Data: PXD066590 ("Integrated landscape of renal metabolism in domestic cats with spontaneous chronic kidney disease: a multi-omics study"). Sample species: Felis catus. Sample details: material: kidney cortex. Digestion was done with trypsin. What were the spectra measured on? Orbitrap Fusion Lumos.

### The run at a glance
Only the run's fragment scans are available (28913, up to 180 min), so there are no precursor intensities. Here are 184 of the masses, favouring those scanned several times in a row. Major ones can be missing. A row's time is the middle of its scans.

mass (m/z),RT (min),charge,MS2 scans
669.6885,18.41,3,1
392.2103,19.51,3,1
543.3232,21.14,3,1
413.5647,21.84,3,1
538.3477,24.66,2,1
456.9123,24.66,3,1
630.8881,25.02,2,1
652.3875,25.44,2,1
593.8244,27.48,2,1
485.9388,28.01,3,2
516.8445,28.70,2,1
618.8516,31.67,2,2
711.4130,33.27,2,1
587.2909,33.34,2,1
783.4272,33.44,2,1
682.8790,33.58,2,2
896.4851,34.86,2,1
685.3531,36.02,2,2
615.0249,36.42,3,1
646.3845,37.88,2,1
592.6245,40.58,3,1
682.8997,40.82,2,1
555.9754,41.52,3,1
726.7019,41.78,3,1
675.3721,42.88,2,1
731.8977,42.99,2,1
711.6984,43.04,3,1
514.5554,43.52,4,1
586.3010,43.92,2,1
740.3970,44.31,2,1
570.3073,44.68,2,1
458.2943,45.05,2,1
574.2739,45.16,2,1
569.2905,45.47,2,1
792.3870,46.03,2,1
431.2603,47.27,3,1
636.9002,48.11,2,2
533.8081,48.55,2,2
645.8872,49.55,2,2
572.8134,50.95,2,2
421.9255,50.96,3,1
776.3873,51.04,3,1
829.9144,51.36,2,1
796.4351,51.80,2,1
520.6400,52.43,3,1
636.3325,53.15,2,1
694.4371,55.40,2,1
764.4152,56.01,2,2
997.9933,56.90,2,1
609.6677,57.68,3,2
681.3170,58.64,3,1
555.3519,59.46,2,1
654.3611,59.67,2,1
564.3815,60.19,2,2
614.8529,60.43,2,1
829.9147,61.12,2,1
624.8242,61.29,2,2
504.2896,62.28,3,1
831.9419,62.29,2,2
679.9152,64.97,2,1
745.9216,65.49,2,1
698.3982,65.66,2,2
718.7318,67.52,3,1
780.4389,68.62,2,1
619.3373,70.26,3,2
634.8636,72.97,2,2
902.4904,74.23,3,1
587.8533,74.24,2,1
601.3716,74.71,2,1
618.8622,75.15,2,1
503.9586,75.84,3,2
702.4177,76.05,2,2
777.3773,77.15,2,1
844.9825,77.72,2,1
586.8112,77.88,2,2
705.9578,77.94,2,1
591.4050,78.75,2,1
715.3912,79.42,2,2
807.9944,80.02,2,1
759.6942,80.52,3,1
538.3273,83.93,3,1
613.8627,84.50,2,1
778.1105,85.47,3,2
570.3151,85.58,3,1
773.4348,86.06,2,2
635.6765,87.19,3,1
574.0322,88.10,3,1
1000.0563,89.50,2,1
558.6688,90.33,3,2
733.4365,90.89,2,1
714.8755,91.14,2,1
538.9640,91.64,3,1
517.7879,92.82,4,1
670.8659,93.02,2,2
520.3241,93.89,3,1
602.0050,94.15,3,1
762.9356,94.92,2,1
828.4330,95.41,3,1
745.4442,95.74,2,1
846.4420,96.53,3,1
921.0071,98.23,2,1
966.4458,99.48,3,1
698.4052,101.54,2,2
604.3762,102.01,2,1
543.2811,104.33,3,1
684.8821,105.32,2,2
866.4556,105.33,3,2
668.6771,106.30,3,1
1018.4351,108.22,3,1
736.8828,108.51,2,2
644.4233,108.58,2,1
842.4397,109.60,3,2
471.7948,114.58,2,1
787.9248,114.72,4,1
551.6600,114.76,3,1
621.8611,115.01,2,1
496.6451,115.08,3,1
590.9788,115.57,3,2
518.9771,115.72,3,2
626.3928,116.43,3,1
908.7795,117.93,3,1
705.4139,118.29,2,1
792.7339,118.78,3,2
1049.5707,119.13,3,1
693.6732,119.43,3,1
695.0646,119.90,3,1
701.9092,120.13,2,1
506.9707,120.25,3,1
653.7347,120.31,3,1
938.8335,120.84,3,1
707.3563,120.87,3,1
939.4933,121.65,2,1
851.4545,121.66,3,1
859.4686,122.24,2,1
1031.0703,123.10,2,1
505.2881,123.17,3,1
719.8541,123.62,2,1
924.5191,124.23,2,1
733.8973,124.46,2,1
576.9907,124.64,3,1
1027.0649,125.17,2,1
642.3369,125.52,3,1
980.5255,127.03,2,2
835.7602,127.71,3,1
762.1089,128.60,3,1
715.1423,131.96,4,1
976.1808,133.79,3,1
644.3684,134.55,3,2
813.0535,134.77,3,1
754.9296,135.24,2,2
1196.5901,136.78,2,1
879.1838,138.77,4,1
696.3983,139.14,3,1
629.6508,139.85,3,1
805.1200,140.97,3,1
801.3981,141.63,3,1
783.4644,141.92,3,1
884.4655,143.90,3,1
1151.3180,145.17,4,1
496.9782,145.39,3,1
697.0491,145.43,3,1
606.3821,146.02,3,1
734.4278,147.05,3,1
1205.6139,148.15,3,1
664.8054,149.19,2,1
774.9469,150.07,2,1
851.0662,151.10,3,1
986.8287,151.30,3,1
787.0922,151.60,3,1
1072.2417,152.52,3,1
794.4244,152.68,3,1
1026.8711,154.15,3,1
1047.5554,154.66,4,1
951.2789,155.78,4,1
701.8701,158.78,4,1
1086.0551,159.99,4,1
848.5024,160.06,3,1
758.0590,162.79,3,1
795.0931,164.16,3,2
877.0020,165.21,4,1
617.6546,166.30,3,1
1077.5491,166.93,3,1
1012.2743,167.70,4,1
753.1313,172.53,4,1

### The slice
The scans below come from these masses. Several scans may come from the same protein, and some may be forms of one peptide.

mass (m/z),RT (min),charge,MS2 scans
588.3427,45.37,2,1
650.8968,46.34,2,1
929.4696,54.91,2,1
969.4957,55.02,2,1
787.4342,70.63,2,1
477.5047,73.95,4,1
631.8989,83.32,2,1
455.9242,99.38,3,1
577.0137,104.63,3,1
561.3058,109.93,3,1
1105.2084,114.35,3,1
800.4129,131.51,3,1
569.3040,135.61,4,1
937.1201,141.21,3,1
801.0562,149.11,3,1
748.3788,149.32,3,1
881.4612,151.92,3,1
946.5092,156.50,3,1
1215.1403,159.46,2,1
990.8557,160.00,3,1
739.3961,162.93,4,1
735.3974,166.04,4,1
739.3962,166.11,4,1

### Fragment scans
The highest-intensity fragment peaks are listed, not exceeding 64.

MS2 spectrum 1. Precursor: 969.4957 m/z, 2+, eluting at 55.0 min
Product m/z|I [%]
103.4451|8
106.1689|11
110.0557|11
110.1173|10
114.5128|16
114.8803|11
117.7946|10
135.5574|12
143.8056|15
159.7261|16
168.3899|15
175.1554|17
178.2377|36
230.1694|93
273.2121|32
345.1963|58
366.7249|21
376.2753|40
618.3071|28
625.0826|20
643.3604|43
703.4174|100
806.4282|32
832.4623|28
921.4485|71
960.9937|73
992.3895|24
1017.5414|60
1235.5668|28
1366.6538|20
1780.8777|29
Fragment matches:
230.1694 intact tag
345.1963 b1+
376.2753 y1+
643.3604 b4+
703.4174 y4+
806.4282 b5+
832.4623 y5+
921.4485 b6+
1017.5414 y7+
1235.5668 b9+
1366.6538 y10+
Top hit: (tmt)-DINAYN(deam)GQEPTEK(tmt)
Probability: 99%
Alternative assignments: nothing close
From: Peroxiredoxin-6 (PRDX6, A0ABI7WE97)

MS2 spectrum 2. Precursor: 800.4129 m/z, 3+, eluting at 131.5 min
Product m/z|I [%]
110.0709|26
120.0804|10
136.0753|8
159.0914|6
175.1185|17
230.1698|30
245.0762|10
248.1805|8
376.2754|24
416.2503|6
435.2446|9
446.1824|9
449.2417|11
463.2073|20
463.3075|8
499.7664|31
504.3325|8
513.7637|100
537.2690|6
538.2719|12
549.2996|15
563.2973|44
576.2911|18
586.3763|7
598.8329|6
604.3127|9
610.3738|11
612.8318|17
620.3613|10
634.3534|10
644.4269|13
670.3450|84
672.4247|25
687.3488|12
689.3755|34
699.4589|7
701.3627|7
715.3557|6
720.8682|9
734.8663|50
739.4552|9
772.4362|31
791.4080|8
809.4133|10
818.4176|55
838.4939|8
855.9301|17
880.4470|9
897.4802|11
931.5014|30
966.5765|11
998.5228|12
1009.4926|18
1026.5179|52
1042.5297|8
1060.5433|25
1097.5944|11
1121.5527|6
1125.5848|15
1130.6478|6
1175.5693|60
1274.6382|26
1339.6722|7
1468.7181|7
Fragment matches:
136.0753 imm. Y
175.1185 y1+
230.1698 intact tag
245.0762 internal-DE
446.1824 y3-NH3+
449.2417 b6++
463.2073 y3+
513.7637 b7++
563.2973 b8++
576.2911 y4+
604.3127 b9-NH3++
612.8318 b9++
670.3450 b10++
689.3755 y5+
734.8663 b11++
791.4080 b12++
809.4133 b5-NH3+
818.4176 y6+
855.9301 b13++
880.4470 b6-NH3+
897.4802 b6+
931.5014 y7+
998.5228 a7+
1009.4926 b7-NH3+
1026.5179 b7+
1042.5297 y8-H2O+
1060.5433 y8+
1097.5944 a8+
1125.5848 b8+
1175.5693 y9+
1274.6382 y10+
1339.6722 b10+
1468.7181 b11+
Top hit: (tmt)-RYYGGAEVVDEIELLC(cam)QR
Probability: 99%
Alternative assignments: nothing close
From: Serine hydroxymethyltransferase (SHMT2, A0ABI7YGU1)

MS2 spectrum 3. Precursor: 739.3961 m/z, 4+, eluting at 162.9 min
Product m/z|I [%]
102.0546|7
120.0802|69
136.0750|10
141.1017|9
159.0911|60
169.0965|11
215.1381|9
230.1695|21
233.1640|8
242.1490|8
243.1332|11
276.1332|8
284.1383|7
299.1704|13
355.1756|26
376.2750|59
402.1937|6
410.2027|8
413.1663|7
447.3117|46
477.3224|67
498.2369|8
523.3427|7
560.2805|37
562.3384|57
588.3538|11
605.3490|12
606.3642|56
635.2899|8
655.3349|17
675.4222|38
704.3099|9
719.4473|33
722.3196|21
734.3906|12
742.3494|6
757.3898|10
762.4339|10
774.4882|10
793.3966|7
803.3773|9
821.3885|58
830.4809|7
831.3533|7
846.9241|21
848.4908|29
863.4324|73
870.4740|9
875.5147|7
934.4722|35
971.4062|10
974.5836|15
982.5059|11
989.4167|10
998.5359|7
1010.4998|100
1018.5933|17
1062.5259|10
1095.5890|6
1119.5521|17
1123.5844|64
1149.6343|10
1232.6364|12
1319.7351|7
Fragment matches:
102.0546 imm. E
120.0802 imm. F
230.1695 intact tag
299.1704 internal-IQG
376.2750 y1+
477.3224 y2+
588.3538 y3-H2O+
606.3642 y3+
635.2899 b3+
704.3099 b4-H2O+
719.4473 y4+
722.3196 b4+
757.3898 b5-CH4SO+
793.3966 a5+
803.3773 b5-H2O+
821.3885 b5+
830.4809 y5-H2O+
848.4908 y5+
870.4740 b6-CH4SO+
934.4722 b6+
998.5359 b7-CH4SO+
1018.5933 y7+
1062.5259 b7+
1119.5521 b8+
1149.6343 y8+
1232.6364 b9+
1319.7351 y10+
Top hit: (tmt)-M(ox)EESVIQGLFQQGLMGIEIETK(tmt)
Probability: 99%
Alternative assignments: nothing close
From: Short/branched chain specific acyl-CoA dehydrogenase, mitochondrial (ACADSB, A0ABI7X857)

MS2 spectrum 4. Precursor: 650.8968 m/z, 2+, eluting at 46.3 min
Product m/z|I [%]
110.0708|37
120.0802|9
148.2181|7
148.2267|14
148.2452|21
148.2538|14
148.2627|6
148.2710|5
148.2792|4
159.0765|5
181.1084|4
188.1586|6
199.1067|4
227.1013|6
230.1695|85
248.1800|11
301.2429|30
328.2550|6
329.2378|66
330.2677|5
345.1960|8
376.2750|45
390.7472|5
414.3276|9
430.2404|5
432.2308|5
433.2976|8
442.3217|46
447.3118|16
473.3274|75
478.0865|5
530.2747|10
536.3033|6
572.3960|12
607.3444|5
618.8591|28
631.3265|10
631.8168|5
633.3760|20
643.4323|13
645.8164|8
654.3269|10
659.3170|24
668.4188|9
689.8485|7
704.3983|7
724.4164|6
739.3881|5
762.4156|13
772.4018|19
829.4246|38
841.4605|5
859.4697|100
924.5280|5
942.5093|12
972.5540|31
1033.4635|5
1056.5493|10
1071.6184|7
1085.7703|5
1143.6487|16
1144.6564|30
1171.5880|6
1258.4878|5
Fragment matches:
230.1695 intact tag
301.2429 a1+
329.2378 b1+
376.2750 y1+
414.3276 a2+
430.2404 y6++
442.3217 b2+
447.3118 y2+
633.3760 y4+
668.4188 b4+
762.4156 y5+
841.4605 y6-H2O+
859.4697 y6+
972.5540 y7+
Top hit: (tmt)-VLPEGEAK(tmt)
Probability: 99%
Alternative assignments: nothing close
From: Agrin (AGRN, A0ABI7YBZ4)

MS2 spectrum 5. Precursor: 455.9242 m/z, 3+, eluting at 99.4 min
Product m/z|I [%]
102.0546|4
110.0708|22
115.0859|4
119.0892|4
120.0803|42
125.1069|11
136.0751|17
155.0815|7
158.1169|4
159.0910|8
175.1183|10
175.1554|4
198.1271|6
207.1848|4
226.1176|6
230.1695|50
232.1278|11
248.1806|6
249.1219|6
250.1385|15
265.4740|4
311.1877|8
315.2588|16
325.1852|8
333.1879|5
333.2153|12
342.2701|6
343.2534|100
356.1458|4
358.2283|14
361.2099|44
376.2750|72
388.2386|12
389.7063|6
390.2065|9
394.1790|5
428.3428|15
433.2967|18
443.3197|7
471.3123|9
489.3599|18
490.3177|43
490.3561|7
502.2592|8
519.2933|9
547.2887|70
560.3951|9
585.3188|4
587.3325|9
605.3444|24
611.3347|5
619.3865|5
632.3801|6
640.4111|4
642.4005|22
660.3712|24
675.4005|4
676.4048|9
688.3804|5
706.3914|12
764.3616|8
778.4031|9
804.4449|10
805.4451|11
Fragment matches: no ion series assigned
Top hit: no peptide assigned

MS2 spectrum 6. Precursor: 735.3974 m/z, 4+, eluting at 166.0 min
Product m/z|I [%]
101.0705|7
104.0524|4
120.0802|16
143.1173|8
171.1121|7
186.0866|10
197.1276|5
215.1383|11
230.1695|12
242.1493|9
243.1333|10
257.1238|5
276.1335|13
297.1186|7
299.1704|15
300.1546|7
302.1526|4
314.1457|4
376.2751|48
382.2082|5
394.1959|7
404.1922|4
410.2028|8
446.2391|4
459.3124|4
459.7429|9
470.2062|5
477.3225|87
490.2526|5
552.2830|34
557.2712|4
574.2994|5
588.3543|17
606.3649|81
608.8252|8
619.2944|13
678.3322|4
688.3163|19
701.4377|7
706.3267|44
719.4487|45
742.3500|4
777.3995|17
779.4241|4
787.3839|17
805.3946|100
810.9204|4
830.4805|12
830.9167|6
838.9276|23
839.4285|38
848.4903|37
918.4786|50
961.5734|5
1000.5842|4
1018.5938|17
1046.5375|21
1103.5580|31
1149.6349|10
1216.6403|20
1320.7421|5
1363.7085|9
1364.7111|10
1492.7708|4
Against scan 3, this peptide measures about 15.99 Da lighter. The peaks in common include that scan's y1+, y2+, y3+, y4+, y5+, y7+ and y8+. Moved by the same mass: that scan's b3+ to 619.2944, b4+ to 706.3267, b5+ to 805.3946, b6+ to 918.4786, b7+ to 1046.5375.
Fragment matches:
101.0705 imm. Q
104.0524 imm. M
120.0802 imm. F
143.1173 internal-GL-CO
171.1121 internal-GL
186.0866 internal-QG
215.1383 internal-IE-CO
230.1695 intact tag
242.1493 internal-IQ
243.1333 internal-IE
257.1238 internal-QQ
276.1335 internal-FQ
299.1704 internal-IQG
300.1546 internal-GIE
302.1526 internal-GLM
314.1457 internal-QQG
376.2751 y1+
404.1922 internal-FQQ
446.2391 internal-QGLF
459.3124 y2-H2O+
477.3225 y2+
490.2526 b2+
588.3543 y3-H2O+
606.3649 y3+
619.2944 b3+
678.3322 a4+
688.3163 b4-H2O+
701.4377 y4-H2O+
706.3267 b4+
719.4487 y4+
777.3995 a5+
779.4241 y12-H2O++
787.3839 b5-H2O+
805.3946 b5+
830.4805 y5-H2O+
848.4903 y5+
918.4786 b6+
961.5734 y6+
1000.5842 y7-H2O+
1018.5938 y7+
1046.5375 b7+
1103.5580 b8+
1149.6349 y8+
1216.6403 b9+
1363.7085 b10+
1364.7111 b10+ isotope
Top hit: (tmt)-MEESVIQGLFQQGLMGIEIETK(tmt)
Probability: 99%
Alternative assignments: nothing close
From: Short/branched chain specific acyl-CoA dehydrogenase, mitochondrial (ACADSB, A0ABI7X857)

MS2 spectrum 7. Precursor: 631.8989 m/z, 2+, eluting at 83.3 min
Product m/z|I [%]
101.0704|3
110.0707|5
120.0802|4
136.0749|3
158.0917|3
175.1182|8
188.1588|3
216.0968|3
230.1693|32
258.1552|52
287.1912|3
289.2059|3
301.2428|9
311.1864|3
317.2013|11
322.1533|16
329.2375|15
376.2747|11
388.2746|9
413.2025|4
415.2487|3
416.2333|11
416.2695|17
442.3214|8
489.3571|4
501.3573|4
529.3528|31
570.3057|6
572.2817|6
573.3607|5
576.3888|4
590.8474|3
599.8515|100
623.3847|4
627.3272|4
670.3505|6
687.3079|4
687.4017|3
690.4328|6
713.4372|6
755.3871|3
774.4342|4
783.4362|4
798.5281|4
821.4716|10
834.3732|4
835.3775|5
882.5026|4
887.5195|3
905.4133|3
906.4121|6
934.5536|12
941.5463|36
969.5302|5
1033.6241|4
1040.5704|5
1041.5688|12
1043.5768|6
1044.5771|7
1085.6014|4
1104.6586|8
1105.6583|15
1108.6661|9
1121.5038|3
Fragment matches:
230.1693 intact tag
301.2428 a1+
329.2375 b1+
376.2747 y1+
442.3214 b2+
489.3571 y2+
573.3607 b3+
576.3888 y3+
623.3847 parent-NH3++
687.4017 b4+
690.4328 y4+
774.4342 b5+
821.4716 y5+
887.5195 b6+
934.5536 y6+
Top hit: (tmt)-VIMNSLK(tmt)
Probability: 99%
Alternative assignments: nothing close
From: Acid ceramidase (ASAH1, A0ABI7WUS1)

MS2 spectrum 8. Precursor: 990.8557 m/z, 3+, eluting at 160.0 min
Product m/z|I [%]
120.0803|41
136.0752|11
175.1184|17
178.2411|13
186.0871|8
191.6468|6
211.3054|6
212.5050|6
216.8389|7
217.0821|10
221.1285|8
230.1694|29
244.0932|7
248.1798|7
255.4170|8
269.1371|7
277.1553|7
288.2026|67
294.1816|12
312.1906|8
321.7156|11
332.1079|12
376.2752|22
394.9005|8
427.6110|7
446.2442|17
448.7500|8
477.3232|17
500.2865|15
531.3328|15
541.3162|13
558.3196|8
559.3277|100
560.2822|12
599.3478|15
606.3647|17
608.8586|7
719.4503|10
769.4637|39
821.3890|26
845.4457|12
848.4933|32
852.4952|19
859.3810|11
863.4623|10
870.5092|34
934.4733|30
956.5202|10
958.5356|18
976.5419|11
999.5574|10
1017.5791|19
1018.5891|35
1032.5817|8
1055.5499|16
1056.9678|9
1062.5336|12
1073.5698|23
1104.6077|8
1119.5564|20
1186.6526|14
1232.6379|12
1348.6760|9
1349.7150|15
Against scan 3, this peptide measures about 15.99 Da heavier. Shared peaks include that scan's b8+, b9+, y1+, y2+, y3+, y4+, y5+ and y7+.
Fragment matches:
120.0803 imm. F
230.1694 intact tag
376.2752 y1+
477.3232 y2+
606.3647 y3+
719.4503 y4+
821.3890 b5+
848.4933 y5+
934.4733 b6+
1018.5891 y7+
1055.5499 b8-CH4SO+
1062.5336 b7+
1119.5564 b8+
1232.6379 b9+
Top hit: (tmt)-M(ox)EESVIQGLFQQGLM(ox)GIEIETK(tmt)
Probability: 99%
Alternative assignments: nothing close
From: Short/branched chain specific acyl-CoA dehydrogenase, mitochondrial (ACADSB, A0ABI7X857)

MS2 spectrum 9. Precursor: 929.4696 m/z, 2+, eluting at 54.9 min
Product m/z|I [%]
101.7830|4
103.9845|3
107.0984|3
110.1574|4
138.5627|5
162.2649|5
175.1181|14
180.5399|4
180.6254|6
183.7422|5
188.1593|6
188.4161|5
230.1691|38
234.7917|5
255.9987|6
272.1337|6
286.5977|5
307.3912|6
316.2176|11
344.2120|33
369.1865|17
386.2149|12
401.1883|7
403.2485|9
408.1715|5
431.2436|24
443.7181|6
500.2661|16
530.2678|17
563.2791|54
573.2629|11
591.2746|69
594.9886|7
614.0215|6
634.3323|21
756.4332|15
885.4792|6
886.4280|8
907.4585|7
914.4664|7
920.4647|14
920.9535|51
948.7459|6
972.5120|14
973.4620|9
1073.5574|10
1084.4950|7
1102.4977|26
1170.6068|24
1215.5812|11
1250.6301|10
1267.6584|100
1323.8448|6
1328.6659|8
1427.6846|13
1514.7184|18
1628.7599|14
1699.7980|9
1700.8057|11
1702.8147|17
Fragment matches:
175.1181 y1+
230.1691 intact tag
272.1337 y2-NH3+
316.2176 a1+
344.2120 b1+
369.1865 y3-NH3+
386.2149 y3+
403.2485 a2+
431.2436 b2+
530.2678 y5+
563.2791 a3+
573.2629 b3-H2O+
591.2746 b3+
634.3323 y12++
756.4332 y7+
885.4792 y8+
886.4280 b6+
920.4647 parent-H2O++
920.9535 parent-NH3++
972.5120 y9+
973.4620 b7+
1073.5574 y10+
1084.4950 b8-H2O+
1102.4977 b8+
1170.6068 y11+
1215.5812 b9+
1250.6301 y12-NH3+
1267.6584 y12+
1328.6659 b10+
1427.6846 y13+
1514.7184 y14+
Top hit: (tmt)-NSC(cam)PPTSELLGSPNR
Probability: 99%
Alternative assignments: nothing close
From: Glutathione peroxidase (GPX3, A0ABI7YDU6)

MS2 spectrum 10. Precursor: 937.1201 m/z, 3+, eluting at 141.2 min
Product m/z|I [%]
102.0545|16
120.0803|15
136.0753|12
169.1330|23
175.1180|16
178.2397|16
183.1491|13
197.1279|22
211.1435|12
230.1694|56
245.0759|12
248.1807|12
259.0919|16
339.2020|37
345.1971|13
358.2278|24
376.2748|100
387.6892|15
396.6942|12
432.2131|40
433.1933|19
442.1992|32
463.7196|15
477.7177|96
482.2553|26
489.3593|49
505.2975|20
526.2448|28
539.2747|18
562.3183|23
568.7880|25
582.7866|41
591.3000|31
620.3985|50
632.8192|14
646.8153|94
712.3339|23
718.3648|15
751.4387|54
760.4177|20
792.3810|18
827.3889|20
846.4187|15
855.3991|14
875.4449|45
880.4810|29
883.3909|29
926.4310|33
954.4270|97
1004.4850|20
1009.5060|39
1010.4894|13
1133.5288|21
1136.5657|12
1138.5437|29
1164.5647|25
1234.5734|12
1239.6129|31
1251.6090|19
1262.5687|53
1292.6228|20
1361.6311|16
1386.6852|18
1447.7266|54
Fragment matches:
102.0545 imm. E
120.0803 imm. F
183.1491 internal-PL-CO
211.1435 internal-PL
230.1694 intact tag
259.0919 internal-EE
339.2020 internal-PLQ
345.1971 b1+
376.2748 y1+
433.1933 b6-H2O++
442.1992 b6++
477.7177 b7++
482.2553 b2+
489.3593 y2+
526.2448 b8++
539.2747 b3+
582.7866 b9++
620.3985 y3+
646.8153 b10++
712.3339 b11++
751.4387 y4+
827.3889 b13-H2O++
855.3991 a6+
880.4810 y5+
883.3909 b6+
926.4310 a7+
954.4270 b7+
1136.5657 a9+
1164.5647 b9+
1239.6129 y8+
1292.6228 b10+
1386.6852 y9+
Top hit: (tmt)-DHGPSC(cam)APLQMFTEEEMMIK(tmt)
Probability: 99%
Alternative assignments: nothing close
From: Short/branched chain specific acyl-CoA dehydrogenase, mitochondrial (ACADSB, A0ABI7X857)

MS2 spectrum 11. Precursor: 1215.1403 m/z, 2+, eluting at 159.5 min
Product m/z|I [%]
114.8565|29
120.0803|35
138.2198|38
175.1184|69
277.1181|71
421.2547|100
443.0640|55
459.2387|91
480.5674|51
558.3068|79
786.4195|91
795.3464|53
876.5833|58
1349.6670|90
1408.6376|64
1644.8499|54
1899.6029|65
Fragment matches:
120.0803 imm. F
175.1184 y1+
421.2547 y3+
459.2387 b2+
558.3068 b3+
786.4195 b5+
Top hit: (tmt)-NDVLDSLGVSPDLLPEDFVR
Probability: 90%
Alternative assignments: nothing close
From: SUMO-activating enzyme subunit 1 (SAE1, A0ABI8AEC6)

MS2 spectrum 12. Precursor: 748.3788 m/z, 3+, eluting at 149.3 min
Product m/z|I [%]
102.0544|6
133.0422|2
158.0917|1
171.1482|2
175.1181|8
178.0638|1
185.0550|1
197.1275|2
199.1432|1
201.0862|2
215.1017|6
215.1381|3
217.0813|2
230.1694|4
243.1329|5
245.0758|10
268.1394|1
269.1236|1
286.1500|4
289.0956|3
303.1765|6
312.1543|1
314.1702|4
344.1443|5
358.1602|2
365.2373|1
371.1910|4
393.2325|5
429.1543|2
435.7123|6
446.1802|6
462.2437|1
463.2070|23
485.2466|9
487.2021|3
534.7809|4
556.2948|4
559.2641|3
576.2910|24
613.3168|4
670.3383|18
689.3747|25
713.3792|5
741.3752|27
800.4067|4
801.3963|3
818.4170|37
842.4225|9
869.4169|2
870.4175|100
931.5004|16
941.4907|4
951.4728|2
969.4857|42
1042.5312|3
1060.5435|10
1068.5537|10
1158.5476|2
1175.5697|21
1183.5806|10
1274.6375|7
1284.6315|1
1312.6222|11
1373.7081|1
Relative to scan 2, the neutral mass is about 156.10 Da lighter. The peaks in common include scan 2's y3+, y4+, y5+, y6+, y7+, y8+, y9+ and y10+. Moved by the same mass: scan 2's b6+ to 741.3752 (b5+ here), b7+ to 870.4175 (b6+ here), b8+ to 969.4857 (b7+ here), b10+ to 1183.5806 (b9+ here), b11+ to 1312.6222 (b10+ here).
Fragment matches:
102.0544 imm. E
133.0422 imm. C(cam)
158.0917 y1-NH3+
171.1482 internal-VV-CO
175.1181 y1+
199.1432 internal-VV
201.0862 internal-AE
215.1017 internal-VD
215.1381 internal-EI-CO
217.0813 internal-DE-CO
230.1694 intact tag
243.1329 internal-EI
245.0758 internal-DE
286.1500 y2-NH3+
289.0956 internal-C(cam)Q
303.1765 y2+
314.1702 internal-VVD
344.1443 internal-VDE
358.1602 internal-DEI
365.2373 a1+
393.2325 b1+
446.1802 y3-NH3+
463.2070 y3+
487.2021 internal-DEIE
556.2948 b2+
559.2641 y4-NH3+
576.2910 y4+
613.3168 b3+
670.3383 b4+
689.3747 y5+
713.3792 a5+
741.3752 b5+
800.4067 y6-H2O+
801.3963 y6-NH3+
818.4170 y6+
842.4225 a6+
870.4175 b6+
931.5004 y7+
941.4907 a7+
951.4728 b7-H2O+
969.4857 b7+
1042.5312 y8-H2O+
1060.5435 y8+
1068.5537 b8+
1158.5476 y9-NH3+
1175.5697 y9+
1183.5806 b9+
1274.6375 y10+
1284.6315 a10+
1312.6222 b10+
1373.7081 y11+
Top hit: (tmt)-YYGGAEVVDEIELLC(cam)QR
Probability: 99%
Alternative assignments: nothing close
From: Serine hydroxymethyltransferase (SHMT2, A0ABI7YGU1)

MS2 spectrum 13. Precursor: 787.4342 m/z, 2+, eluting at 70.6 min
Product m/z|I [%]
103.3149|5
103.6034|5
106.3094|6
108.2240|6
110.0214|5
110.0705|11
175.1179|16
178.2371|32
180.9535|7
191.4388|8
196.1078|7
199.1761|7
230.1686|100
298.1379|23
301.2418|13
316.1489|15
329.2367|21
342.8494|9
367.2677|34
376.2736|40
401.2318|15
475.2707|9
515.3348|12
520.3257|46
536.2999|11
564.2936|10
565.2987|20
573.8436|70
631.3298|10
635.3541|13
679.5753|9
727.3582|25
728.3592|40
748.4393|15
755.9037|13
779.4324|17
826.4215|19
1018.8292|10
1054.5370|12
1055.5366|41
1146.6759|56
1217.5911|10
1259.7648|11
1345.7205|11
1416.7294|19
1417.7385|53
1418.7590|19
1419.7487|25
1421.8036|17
Fragment matches:
230.1686 intact tag
376.2736 y1+
401.2318 b2+
520.3257 y3+
536.2999 a3+
564.2936 b3+
635.3541 y4+
727.3582 b4+
748.4393 y5+
826.4215 b5+
1054.5370 b7+
Top hit: (tmt)-GNYYVIN(deam)GSK(tmt)
Probability: 99%
Alternative assignments: nothing close
From: Short/branched chain specific acyl-CoA dehydrogenase, mitochondrial (ACADSB, A0ABI7X857)

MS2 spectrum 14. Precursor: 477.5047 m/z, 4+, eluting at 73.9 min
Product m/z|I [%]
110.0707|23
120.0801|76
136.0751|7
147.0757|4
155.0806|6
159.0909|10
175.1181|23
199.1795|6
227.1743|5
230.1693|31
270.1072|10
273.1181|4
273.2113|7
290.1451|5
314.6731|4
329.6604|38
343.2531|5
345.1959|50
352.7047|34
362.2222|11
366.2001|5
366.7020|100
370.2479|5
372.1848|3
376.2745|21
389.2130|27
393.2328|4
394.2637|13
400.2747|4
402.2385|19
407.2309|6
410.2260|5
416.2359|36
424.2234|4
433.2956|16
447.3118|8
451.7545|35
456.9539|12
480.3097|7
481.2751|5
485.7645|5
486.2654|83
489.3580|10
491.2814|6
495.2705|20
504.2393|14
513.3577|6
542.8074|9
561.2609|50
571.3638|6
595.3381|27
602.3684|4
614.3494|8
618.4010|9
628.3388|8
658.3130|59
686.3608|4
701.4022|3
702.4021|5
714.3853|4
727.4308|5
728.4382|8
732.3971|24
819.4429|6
Fragment matches:
110.0707 imm. H
120.0801 imm. F
155.0806 internal-PG
175.1181 y1+
230.1693 intact tag
270.1072 internal-PGD
273.1181 y2-NH3+
290.1451 y2+
329.6604 y6++
366.7020 b4++
372.1848 y3-NH3+
389.2130 y3+
407.2309 b5-H2O++
416.2359 b5++
451.7545 b6++
480.3097 b2+
486.2654 b7-H2O++
495.2705 b7++
504.2393 y4+
542.8074 b8-H2O++
561.2609 y5+
595.3381 b3+
658.3130 y6+
714.3853 b4-H2O+
732.3971 b4+
Top hit: (tmt)-HLDHVASLFPGDVDR
Probability: 99%
Alternative assignments: nothing close
From: Alpha-1,4 glucan phosphorylase (PYGL, A0ABI7VWS2)

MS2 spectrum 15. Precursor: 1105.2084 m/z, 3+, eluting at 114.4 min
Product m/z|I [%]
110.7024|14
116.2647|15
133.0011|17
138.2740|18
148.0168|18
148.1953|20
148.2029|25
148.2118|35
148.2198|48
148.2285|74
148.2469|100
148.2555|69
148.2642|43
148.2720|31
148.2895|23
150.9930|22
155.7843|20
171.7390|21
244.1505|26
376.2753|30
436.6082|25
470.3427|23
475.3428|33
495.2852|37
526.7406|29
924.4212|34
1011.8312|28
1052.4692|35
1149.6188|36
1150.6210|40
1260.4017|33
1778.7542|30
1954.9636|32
Fragment matches:
376.2753 y1+
475.3428 y2+
495.2852 b2+
526.7406 b7++
924.4212 b6+
1052.4692 b7+
1149.6188 y9+
1150.6210 y9+ isotope
Top hit: (tmt)-HQGPC(cam)DQPLSPC(cam)LGVQC(cam)PFGAAC(cam)AVK(tmt) via the M+1 peak
Probability: 60%
Alternative assignments: nothing close
From: Agrin (AGRN, A0ABI7YBZ4), if the peptide is right

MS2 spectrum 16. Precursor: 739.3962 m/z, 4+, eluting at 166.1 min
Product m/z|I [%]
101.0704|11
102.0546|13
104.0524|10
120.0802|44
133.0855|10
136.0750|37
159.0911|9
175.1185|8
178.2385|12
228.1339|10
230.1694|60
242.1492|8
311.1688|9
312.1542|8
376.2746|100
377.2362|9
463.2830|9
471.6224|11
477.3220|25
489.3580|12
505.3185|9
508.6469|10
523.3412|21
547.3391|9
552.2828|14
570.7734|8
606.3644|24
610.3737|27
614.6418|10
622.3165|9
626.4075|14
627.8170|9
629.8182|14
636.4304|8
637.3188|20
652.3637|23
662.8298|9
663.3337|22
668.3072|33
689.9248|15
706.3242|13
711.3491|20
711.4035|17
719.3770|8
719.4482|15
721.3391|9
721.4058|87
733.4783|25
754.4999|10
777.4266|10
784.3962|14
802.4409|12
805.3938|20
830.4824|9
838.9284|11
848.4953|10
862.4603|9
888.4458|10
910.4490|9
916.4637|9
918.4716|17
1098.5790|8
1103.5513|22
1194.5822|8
The same precursor as scan 3, but 3 min later. A modification may sit on another residue here, which would move the fragments between the two sites. The peaks in common include that scan's y1+, y2+, y3+, y4+ and y5+.
Fragment matches:
101.0704 imm. Q
102.0546 imm. E
104.0524 imm. M
120.0802 imm. F
230.1694 intact tag
376.2746 y1+
477.3220 y2+
606.3644 y3+
706.3242 b4+
719.4482 y4+
805.3938 b5+
830.4824 y5-H2O+
848.4953 y5+
918.4716 b6+
1103.5513 b8+
Top hit: (tmt)-MEESVIQGLFQQGLM(ox)GIEIETK(tmt)
Probability: 90%
Alternative assignments: nothing close
From: Short/branched chain specific acyl-CoA dehydrogenase, mitochondrial (ACADSB, A0ABI7X857)

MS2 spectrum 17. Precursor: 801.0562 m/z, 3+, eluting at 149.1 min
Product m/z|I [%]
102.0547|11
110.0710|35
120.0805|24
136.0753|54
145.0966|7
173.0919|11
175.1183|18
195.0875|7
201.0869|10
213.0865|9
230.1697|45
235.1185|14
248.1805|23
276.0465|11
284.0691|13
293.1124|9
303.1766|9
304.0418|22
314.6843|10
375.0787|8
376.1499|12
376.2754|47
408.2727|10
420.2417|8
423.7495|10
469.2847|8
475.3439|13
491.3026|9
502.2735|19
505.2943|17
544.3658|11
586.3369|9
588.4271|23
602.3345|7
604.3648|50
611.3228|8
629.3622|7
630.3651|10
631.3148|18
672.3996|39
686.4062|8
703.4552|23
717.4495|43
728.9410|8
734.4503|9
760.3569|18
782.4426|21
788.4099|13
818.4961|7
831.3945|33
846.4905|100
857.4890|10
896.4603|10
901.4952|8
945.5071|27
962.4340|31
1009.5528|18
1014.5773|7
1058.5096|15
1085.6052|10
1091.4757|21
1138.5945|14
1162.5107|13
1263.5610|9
Fragment matches:
102.0547 imm. E
120.0805 imm. F
136.0753 imm. Y
145.0966 internal-TA-CO
173.0919 internal-TA
175.1183 y1+
201.0869 internal-AE
230.1697 intact tag
293.1124 internal-EY
303.1766 y2+
502.2735 y4+
505.2943 b3+
604.3648 b4+
631.3148 y5+
717.4495 b5+
760.3569 y6+
818.4961 a6+
831.3945 y7+
846.4905 b6+
962.4340 y8+
1009.5528 b7+
1091.4757 y9+
1138.5945 b8+
1162.5107 y10+
1263.5610 y11+
Top hit: (tmt)-GFAVLEYETAEMAEEAQQR
Probability: 99%
Alternative assignments: nothing close
From: RRM domain-containing protein (A0ABI7ZB41)

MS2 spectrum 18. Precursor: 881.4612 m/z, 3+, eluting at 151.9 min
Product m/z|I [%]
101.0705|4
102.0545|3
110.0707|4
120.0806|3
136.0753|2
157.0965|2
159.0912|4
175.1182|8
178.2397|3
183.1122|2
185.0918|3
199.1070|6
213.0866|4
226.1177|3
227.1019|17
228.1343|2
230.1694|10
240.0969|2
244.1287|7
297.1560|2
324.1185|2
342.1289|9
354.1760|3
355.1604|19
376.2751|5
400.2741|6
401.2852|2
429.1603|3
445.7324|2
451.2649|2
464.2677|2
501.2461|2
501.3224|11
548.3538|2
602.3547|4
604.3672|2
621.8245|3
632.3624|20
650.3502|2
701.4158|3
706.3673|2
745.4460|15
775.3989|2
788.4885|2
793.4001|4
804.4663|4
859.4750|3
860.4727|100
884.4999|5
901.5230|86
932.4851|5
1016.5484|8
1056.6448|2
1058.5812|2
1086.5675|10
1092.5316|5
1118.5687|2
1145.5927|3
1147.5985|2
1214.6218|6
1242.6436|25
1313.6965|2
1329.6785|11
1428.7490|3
Fragment matches:
101.0705 imm. Q
102.0545 imm. E
120.0806 imm. F
157.0965 internal-SP-CO
175.1182 y1+
185.0918 internal-SP
199.1070 internal-PE-CO
213.0866 internal-DP
226.1177 internal-PGA
227.1019 internal-PE
228.1343 internal-QV
230.1694 intact tag
324.1185 internal-DPE-H2O
342.1289 internal-DPE
354.1760 internal-PGAQ
355.1604 internal-PEQ
400.2741 b2+
401.2852 y3+
429.1603 internal-SPED
451.2649 y8++
501.2461 internal-PGAQF
501.3224 b3+
548.3538 y4+
604.3672 a4+
621.8245 y11++
632.3624 b4+
706.3673 y13-NH3++
745.4460 b5+
804.4663 y7+
860.4727 b6+
884.4999 y8-NH3+
901.5230 y8+
1016.5484 y9+
1086.5675 b8+
1145.5927 y10+
1214.6218 b9+
1242.6436 y11+
1313.6965 b10+
1329.6785 y12+
1428.7490 y13+
Top hit: (tmt)-GLTMLDPEQVSPEDPGAQFLIR
Probability: 99%
Alternative assignments: nothing close
From: SUMO-activating enzyme subunit 1 (SAE1, A0ABI8AEC6)

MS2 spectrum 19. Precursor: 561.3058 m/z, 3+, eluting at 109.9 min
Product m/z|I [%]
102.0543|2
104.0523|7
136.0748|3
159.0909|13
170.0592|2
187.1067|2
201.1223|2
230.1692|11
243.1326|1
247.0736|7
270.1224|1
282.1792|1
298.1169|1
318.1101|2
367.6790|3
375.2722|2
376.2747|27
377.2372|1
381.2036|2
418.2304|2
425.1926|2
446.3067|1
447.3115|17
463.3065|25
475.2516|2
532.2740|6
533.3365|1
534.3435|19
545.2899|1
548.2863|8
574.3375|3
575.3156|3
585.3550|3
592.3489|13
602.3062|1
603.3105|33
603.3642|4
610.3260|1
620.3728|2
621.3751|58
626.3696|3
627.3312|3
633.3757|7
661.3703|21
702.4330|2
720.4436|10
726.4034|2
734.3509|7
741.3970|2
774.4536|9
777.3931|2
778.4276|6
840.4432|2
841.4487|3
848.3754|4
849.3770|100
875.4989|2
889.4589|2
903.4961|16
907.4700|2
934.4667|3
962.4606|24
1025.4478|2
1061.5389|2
Fragment matches:
104.0523 imm. M
187.1067 internal-VS
230.1692 intact tag
247.0736 internal-MD
318.1101 internal-AMD
376.2747 y1+
418.2304 b2+
447.3115 y2+
475.2516 b3+
532.2740 b4+
534.3435 y3+
575.3156 a5+
603.3105 b5+
603.3642 y4-H2O+
621.3751 y4+
702.4330 y5-H2O+
720.4436 y5+
734.3509 b6+
841.4487 parent++
849.3770 b7+
934.4667 a8+
962.4606 b8+
1061.5389 b9+
Top hit: (tmt)-GMGGAMDLVSSAK(tmt)
Probability: 99%
Alternative assignments: nothing close
From: Succinyl-CoA:3-ketoacid-coenzyme A transferase (OXCT1, A0ABI7Z214)

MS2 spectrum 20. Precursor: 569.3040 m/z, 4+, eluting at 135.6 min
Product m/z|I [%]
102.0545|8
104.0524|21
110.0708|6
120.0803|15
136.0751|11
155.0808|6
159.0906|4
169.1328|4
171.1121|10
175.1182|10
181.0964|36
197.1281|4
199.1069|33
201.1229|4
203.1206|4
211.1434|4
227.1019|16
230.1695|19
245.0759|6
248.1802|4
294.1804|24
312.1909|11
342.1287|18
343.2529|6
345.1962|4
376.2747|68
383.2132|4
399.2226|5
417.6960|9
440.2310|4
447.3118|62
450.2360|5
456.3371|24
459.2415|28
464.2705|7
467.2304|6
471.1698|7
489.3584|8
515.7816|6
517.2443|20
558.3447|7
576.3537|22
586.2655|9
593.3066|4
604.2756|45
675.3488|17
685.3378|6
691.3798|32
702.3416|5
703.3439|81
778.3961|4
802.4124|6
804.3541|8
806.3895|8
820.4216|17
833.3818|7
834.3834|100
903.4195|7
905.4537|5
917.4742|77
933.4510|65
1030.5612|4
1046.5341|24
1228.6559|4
Fragment matches:
102.0545 imm. E
104.0524 imm. M
171.1121 internal-PT-CO
181.0964 internal-PT-H2O
199.1069 internal-PT
211.1434 internal-LP
227.1019 internal-PE
230.1695 intact tag
245.0759 internal-ED
294.1804 internal-LPT-H2O
312.1909 internal-LPT
342.1287 internal-PED
345.1962 b1+
376.2747 y1+
447.3118 y2+
450.2360 y6-H2O++
459.2415 y6++
471.1698 internal-PEDE
515.7816 y7++
517.2443 b3+
558.3447 y3-H2O+
576.3537 y3+
586.2655 b4-H2O+
604.2756 b4+
675.3488 a5+
685.3378 b5-H2O+
691.3798 y4+
703.3439 b5+
802.4124 y5-H2O+
806.3895 a6+
820.4216 y5+
834.3834 b6+
905.4537 a7+
917.4742 y6+
933.4510 b7+
1030.5612 y7+
1046.5341 b8+
1228.6559 y9+
Top hit: (tmt)-DGDSVMVLPTIPEDEAK(tmt)
Probability: 99%
Alternative assignments: nothing close
From: Peroxiredoxin-6 (PRDX6, A0ABI7WE97)

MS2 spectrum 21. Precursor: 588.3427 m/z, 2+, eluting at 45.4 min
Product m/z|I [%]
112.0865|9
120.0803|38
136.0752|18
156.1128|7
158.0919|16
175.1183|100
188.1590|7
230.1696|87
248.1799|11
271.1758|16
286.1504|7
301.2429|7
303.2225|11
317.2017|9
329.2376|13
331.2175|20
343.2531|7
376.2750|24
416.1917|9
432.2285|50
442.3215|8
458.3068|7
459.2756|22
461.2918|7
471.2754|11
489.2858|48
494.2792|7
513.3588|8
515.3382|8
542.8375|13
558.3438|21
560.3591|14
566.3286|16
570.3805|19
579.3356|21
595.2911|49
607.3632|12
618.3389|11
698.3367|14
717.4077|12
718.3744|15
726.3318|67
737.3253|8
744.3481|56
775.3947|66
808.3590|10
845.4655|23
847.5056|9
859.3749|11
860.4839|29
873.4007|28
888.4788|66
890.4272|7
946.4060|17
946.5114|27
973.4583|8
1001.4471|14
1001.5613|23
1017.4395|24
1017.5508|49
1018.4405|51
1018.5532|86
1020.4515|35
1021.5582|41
Fragment matches:
112.0865 imm. R-NH3
158.0919 y1-NH3+
175.1183 y1+
230.1696 intact tag
271.1758 y2-NH3+
303.2225 a1+
331.2175 b1+
458.3068 y4+
459.2756 b2+
558.3438 b3+
579.3356 parent-H2O++
618.3389 y5+
717.4077 y6+
718.3744 b4+
775.3947 b5+
845.4655 y7+
860.4839 a6+
888.4788 b6+
1001.5613 b7+
Top hit: (tmt)-TQVC(cam)GILR
Probability: 99%
Alternative assignments: nothing close
From: Glucose-6-phosphate 1-dehydrogenase (G6PD, A0ABI7VT67)

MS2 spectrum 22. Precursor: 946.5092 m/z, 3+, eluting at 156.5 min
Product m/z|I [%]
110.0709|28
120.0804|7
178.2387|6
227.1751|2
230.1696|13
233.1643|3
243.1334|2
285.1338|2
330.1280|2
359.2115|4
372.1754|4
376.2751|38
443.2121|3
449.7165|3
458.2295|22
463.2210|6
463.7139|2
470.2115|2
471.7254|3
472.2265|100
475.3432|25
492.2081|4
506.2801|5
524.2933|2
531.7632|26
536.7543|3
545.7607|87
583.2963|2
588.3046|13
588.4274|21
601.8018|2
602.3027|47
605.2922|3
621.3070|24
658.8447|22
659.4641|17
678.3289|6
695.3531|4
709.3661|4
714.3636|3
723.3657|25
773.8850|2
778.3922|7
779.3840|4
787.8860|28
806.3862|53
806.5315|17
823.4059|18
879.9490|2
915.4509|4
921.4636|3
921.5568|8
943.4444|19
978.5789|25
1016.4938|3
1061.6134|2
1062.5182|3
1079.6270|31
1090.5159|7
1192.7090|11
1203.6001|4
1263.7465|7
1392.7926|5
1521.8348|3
Fragment matches:
110.0709 imm. H
120.0804 imm. F
227.1751 internal-IL
230.1696 intact tag
243.1334 internal-LE
285.1338 internal-HF
330.1280 internal-EEA
359.2115 b1+
372.1754 internal-LEE
376.2751 y1+
443.2121 internal-LEEA
463.2210 b6-H2O++
463.7139 b6-NH3++
470.2115 internal-GQHF
472.2265 b6++
475.3432 y2+
506.2801 b2+
536.7543 b7-H2O++
545.7607 b7++
588.4274 y3+
602.3027 b8++
621.3070 b3+
658.8447 b9++
659.4641 y4+
678.3289 b4+
714.3636 b10-H2O++
723.3657 b10++
778.3922 a5+
787.8860 b11++
806.3862 b5+
806.5315 y5+
823.4059 b12++
879.9490 b13++
915.4509 a6+
921.4636 b14-H2O++
921.5568 y6+
943.4444 b6+
978.5789 y7+
1016.4938 b16++
1061.6134 y8-H2O+
1062.5182 a7+
1079.6270 y8+
1090.5159 b7+
1192.7090 y9+
1203.6001 b8+
1263.7465 y10+
1392.7926 y11+
1521.8348 y12+
Top hit: (tmt)-EFN(deam)GQHFILEEAITGDFALVK(tmt)
Probability: 99%
Alternative assignments: nothing close
From: Succinyl-CoA:3-ketoacid-coenzyme A transferase (OXCT1, A0ABI7Z214)

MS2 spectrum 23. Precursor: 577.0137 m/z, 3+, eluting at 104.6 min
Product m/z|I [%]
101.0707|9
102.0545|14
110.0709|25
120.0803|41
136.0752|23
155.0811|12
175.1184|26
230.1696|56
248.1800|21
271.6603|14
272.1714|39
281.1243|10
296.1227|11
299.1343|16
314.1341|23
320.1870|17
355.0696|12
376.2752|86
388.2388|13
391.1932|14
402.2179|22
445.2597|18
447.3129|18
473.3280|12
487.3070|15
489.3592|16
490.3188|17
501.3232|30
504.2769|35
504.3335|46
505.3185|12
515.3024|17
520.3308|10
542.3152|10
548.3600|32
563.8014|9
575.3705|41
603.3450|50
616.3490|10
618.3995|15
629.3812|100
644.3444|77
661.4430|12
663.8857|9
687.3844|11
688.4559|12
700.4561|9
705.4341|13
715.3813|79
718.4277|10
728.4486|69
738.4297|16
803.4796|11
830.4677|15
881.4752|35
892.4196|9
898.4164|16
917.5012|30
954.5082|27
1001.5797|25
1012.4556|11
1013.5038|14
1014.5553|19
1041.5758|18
Fragment matches:
101.0707 imm. Q
230.1696 intact tag
296.1227 internal-PTD-H2O
314.1341 internal-PTD
376.2752 y1+
388.2388 b2+
473.3280 a3+
487.3070 y2-NH3+
501.3232 b3+
504.3335 y2+
542.3152 y8-NH3++
575.3705 y3+
629.3812 b4+
688.4559 y4+
700.4561 a5+
728.4486 b5+
803.4796 y5+
1001.5797 y7+
1041.5758 b8+
Top hit: (tmt)-SAIQVPTDLAQK(tmt)
Probability: 99%
Alternative assignments: nothing close
From: RAB33B, member RAS oncogene family (RAB33B, A0ABI7VRR4)

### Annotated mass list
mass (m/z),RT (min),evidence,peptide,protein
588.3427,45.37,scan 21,(tmt)-TQVC(cam)GILR,G6PD
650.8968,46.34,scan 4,(tmt)-VLPEGEAK(tmt),AGRN
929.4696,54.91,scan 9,(tmt)-NSC(cam)PPTSELLGSPNR,GPX3
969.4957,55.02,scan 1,(tmt)-DINAYN(deam)GQEPTEK(tmt),PRDX6
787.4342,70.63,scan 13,(tmt)-GNYYVIN(deam)GSK(tmt),ACADSB
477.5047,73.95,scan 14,(tmt)-HLDHVASLFPGDVDR,PYGL
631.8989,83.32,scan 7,(tmt)-VIMNSLK(tmt),ASAH1
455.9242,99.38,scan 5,not assigned,-
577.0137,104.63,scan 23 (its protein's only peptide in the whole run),(tmt)-SAIQVPTDLAQK(tmt),RAB33B (rests on one peptide)
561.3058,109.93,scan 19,(tmt)-GMGGAMDLVSSAK(tmt),OXCT1
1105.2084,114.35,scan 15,(tmt)-HQGPC(cam)DQPLSPC(cam)LGVQC(cam)PFGAAC(cam)AVK(tmt) via the M+1 peak (uncertain),"AGRN, if the peptide is right"
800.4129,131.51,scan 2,(tmt)-RYYGGAEVVDEIELLC(cam)QR,SHMT2
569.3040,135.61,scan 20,(tmt)-DGDSVMVLPTIPEDEAK(tmt),PRDX6
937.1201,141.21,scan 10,(tmt)-DHGPSC(cam)APLQMFTEEEMMIK(tmt),ACADSB
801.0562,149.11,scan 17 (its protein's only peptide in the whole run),(tmt)-GFAVLEYETAEMAEEAQQR,RRM domain-containing protein (A0ABI7ZB41) (rests on one peptide)
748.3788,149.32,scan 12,(tmt)-YYGGAEVVDEIELLC(cam)QR,SHMT2
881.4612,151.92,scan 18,(tmt)-GLTMLDPEQVSPEDPGAQFLIR,SAE1
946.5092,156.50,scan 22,(tmt)-EFN(deam)GQHFILEEAITGDFALVK(tmt),OXCT1
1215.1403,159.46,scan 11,(tmt)-NDVLDSLGVSPDLLPEDFVR,SAE1
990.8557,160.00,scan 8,(tmt)-M(ox)EESVIQGLFQQGLM(ox)GIEIETK(tmt),ACADSB
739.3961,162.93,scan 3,(tmt)-M(ox)EESVIQGLFQQGLMGIEIETK(tmt),ACADSB
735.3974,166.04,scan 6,(tmt)-MEESVIQGLFQQGLMGIEIETK(tmt),ACADSB
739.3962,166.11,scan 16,(tmt)-MEESVIQGLFQQGLM(ox)GIEIETK(tmt),ACADSB

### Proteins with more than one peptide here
- Scans 1 and 20: 2 peptides of Peroxiredoxin-6 (PRDX6, A0ABI7WE97). These scans cover residues 107-119 and 205-221 of its 246 residues.
- Scans 2 and 12: 2 peptides of Serine hydroxymethyltransferase (SHMT2, A0ABI7YGU1). These scans cover residues 432-449 of its 832 residues.
- Scans 3, 6, 8, 10, 13 and 16: 3 peptides of Short/branched chain specific acyl-CoA dehydrogenase, mitochondrial (ACADSB, A0ABI7X857). These scans cover residues 82-101, 125-146 and 232-241 of its 468 residues.
- Scans 11 and 18: 2 peptides of SUMO-activating enzyme subunit 1 (SAE1, A0ABI8AEC6). These scans cover residues 62-83 and 274-293 of its 346 residues.
- Scans 19 and 22: 2 peptides of Succinyl-CoA:3-ketoacid-coenzyme A transferase (OXCT1, A0ABI7Z214). These scans cover residues 191-211 and 422-434 of its 520 residues.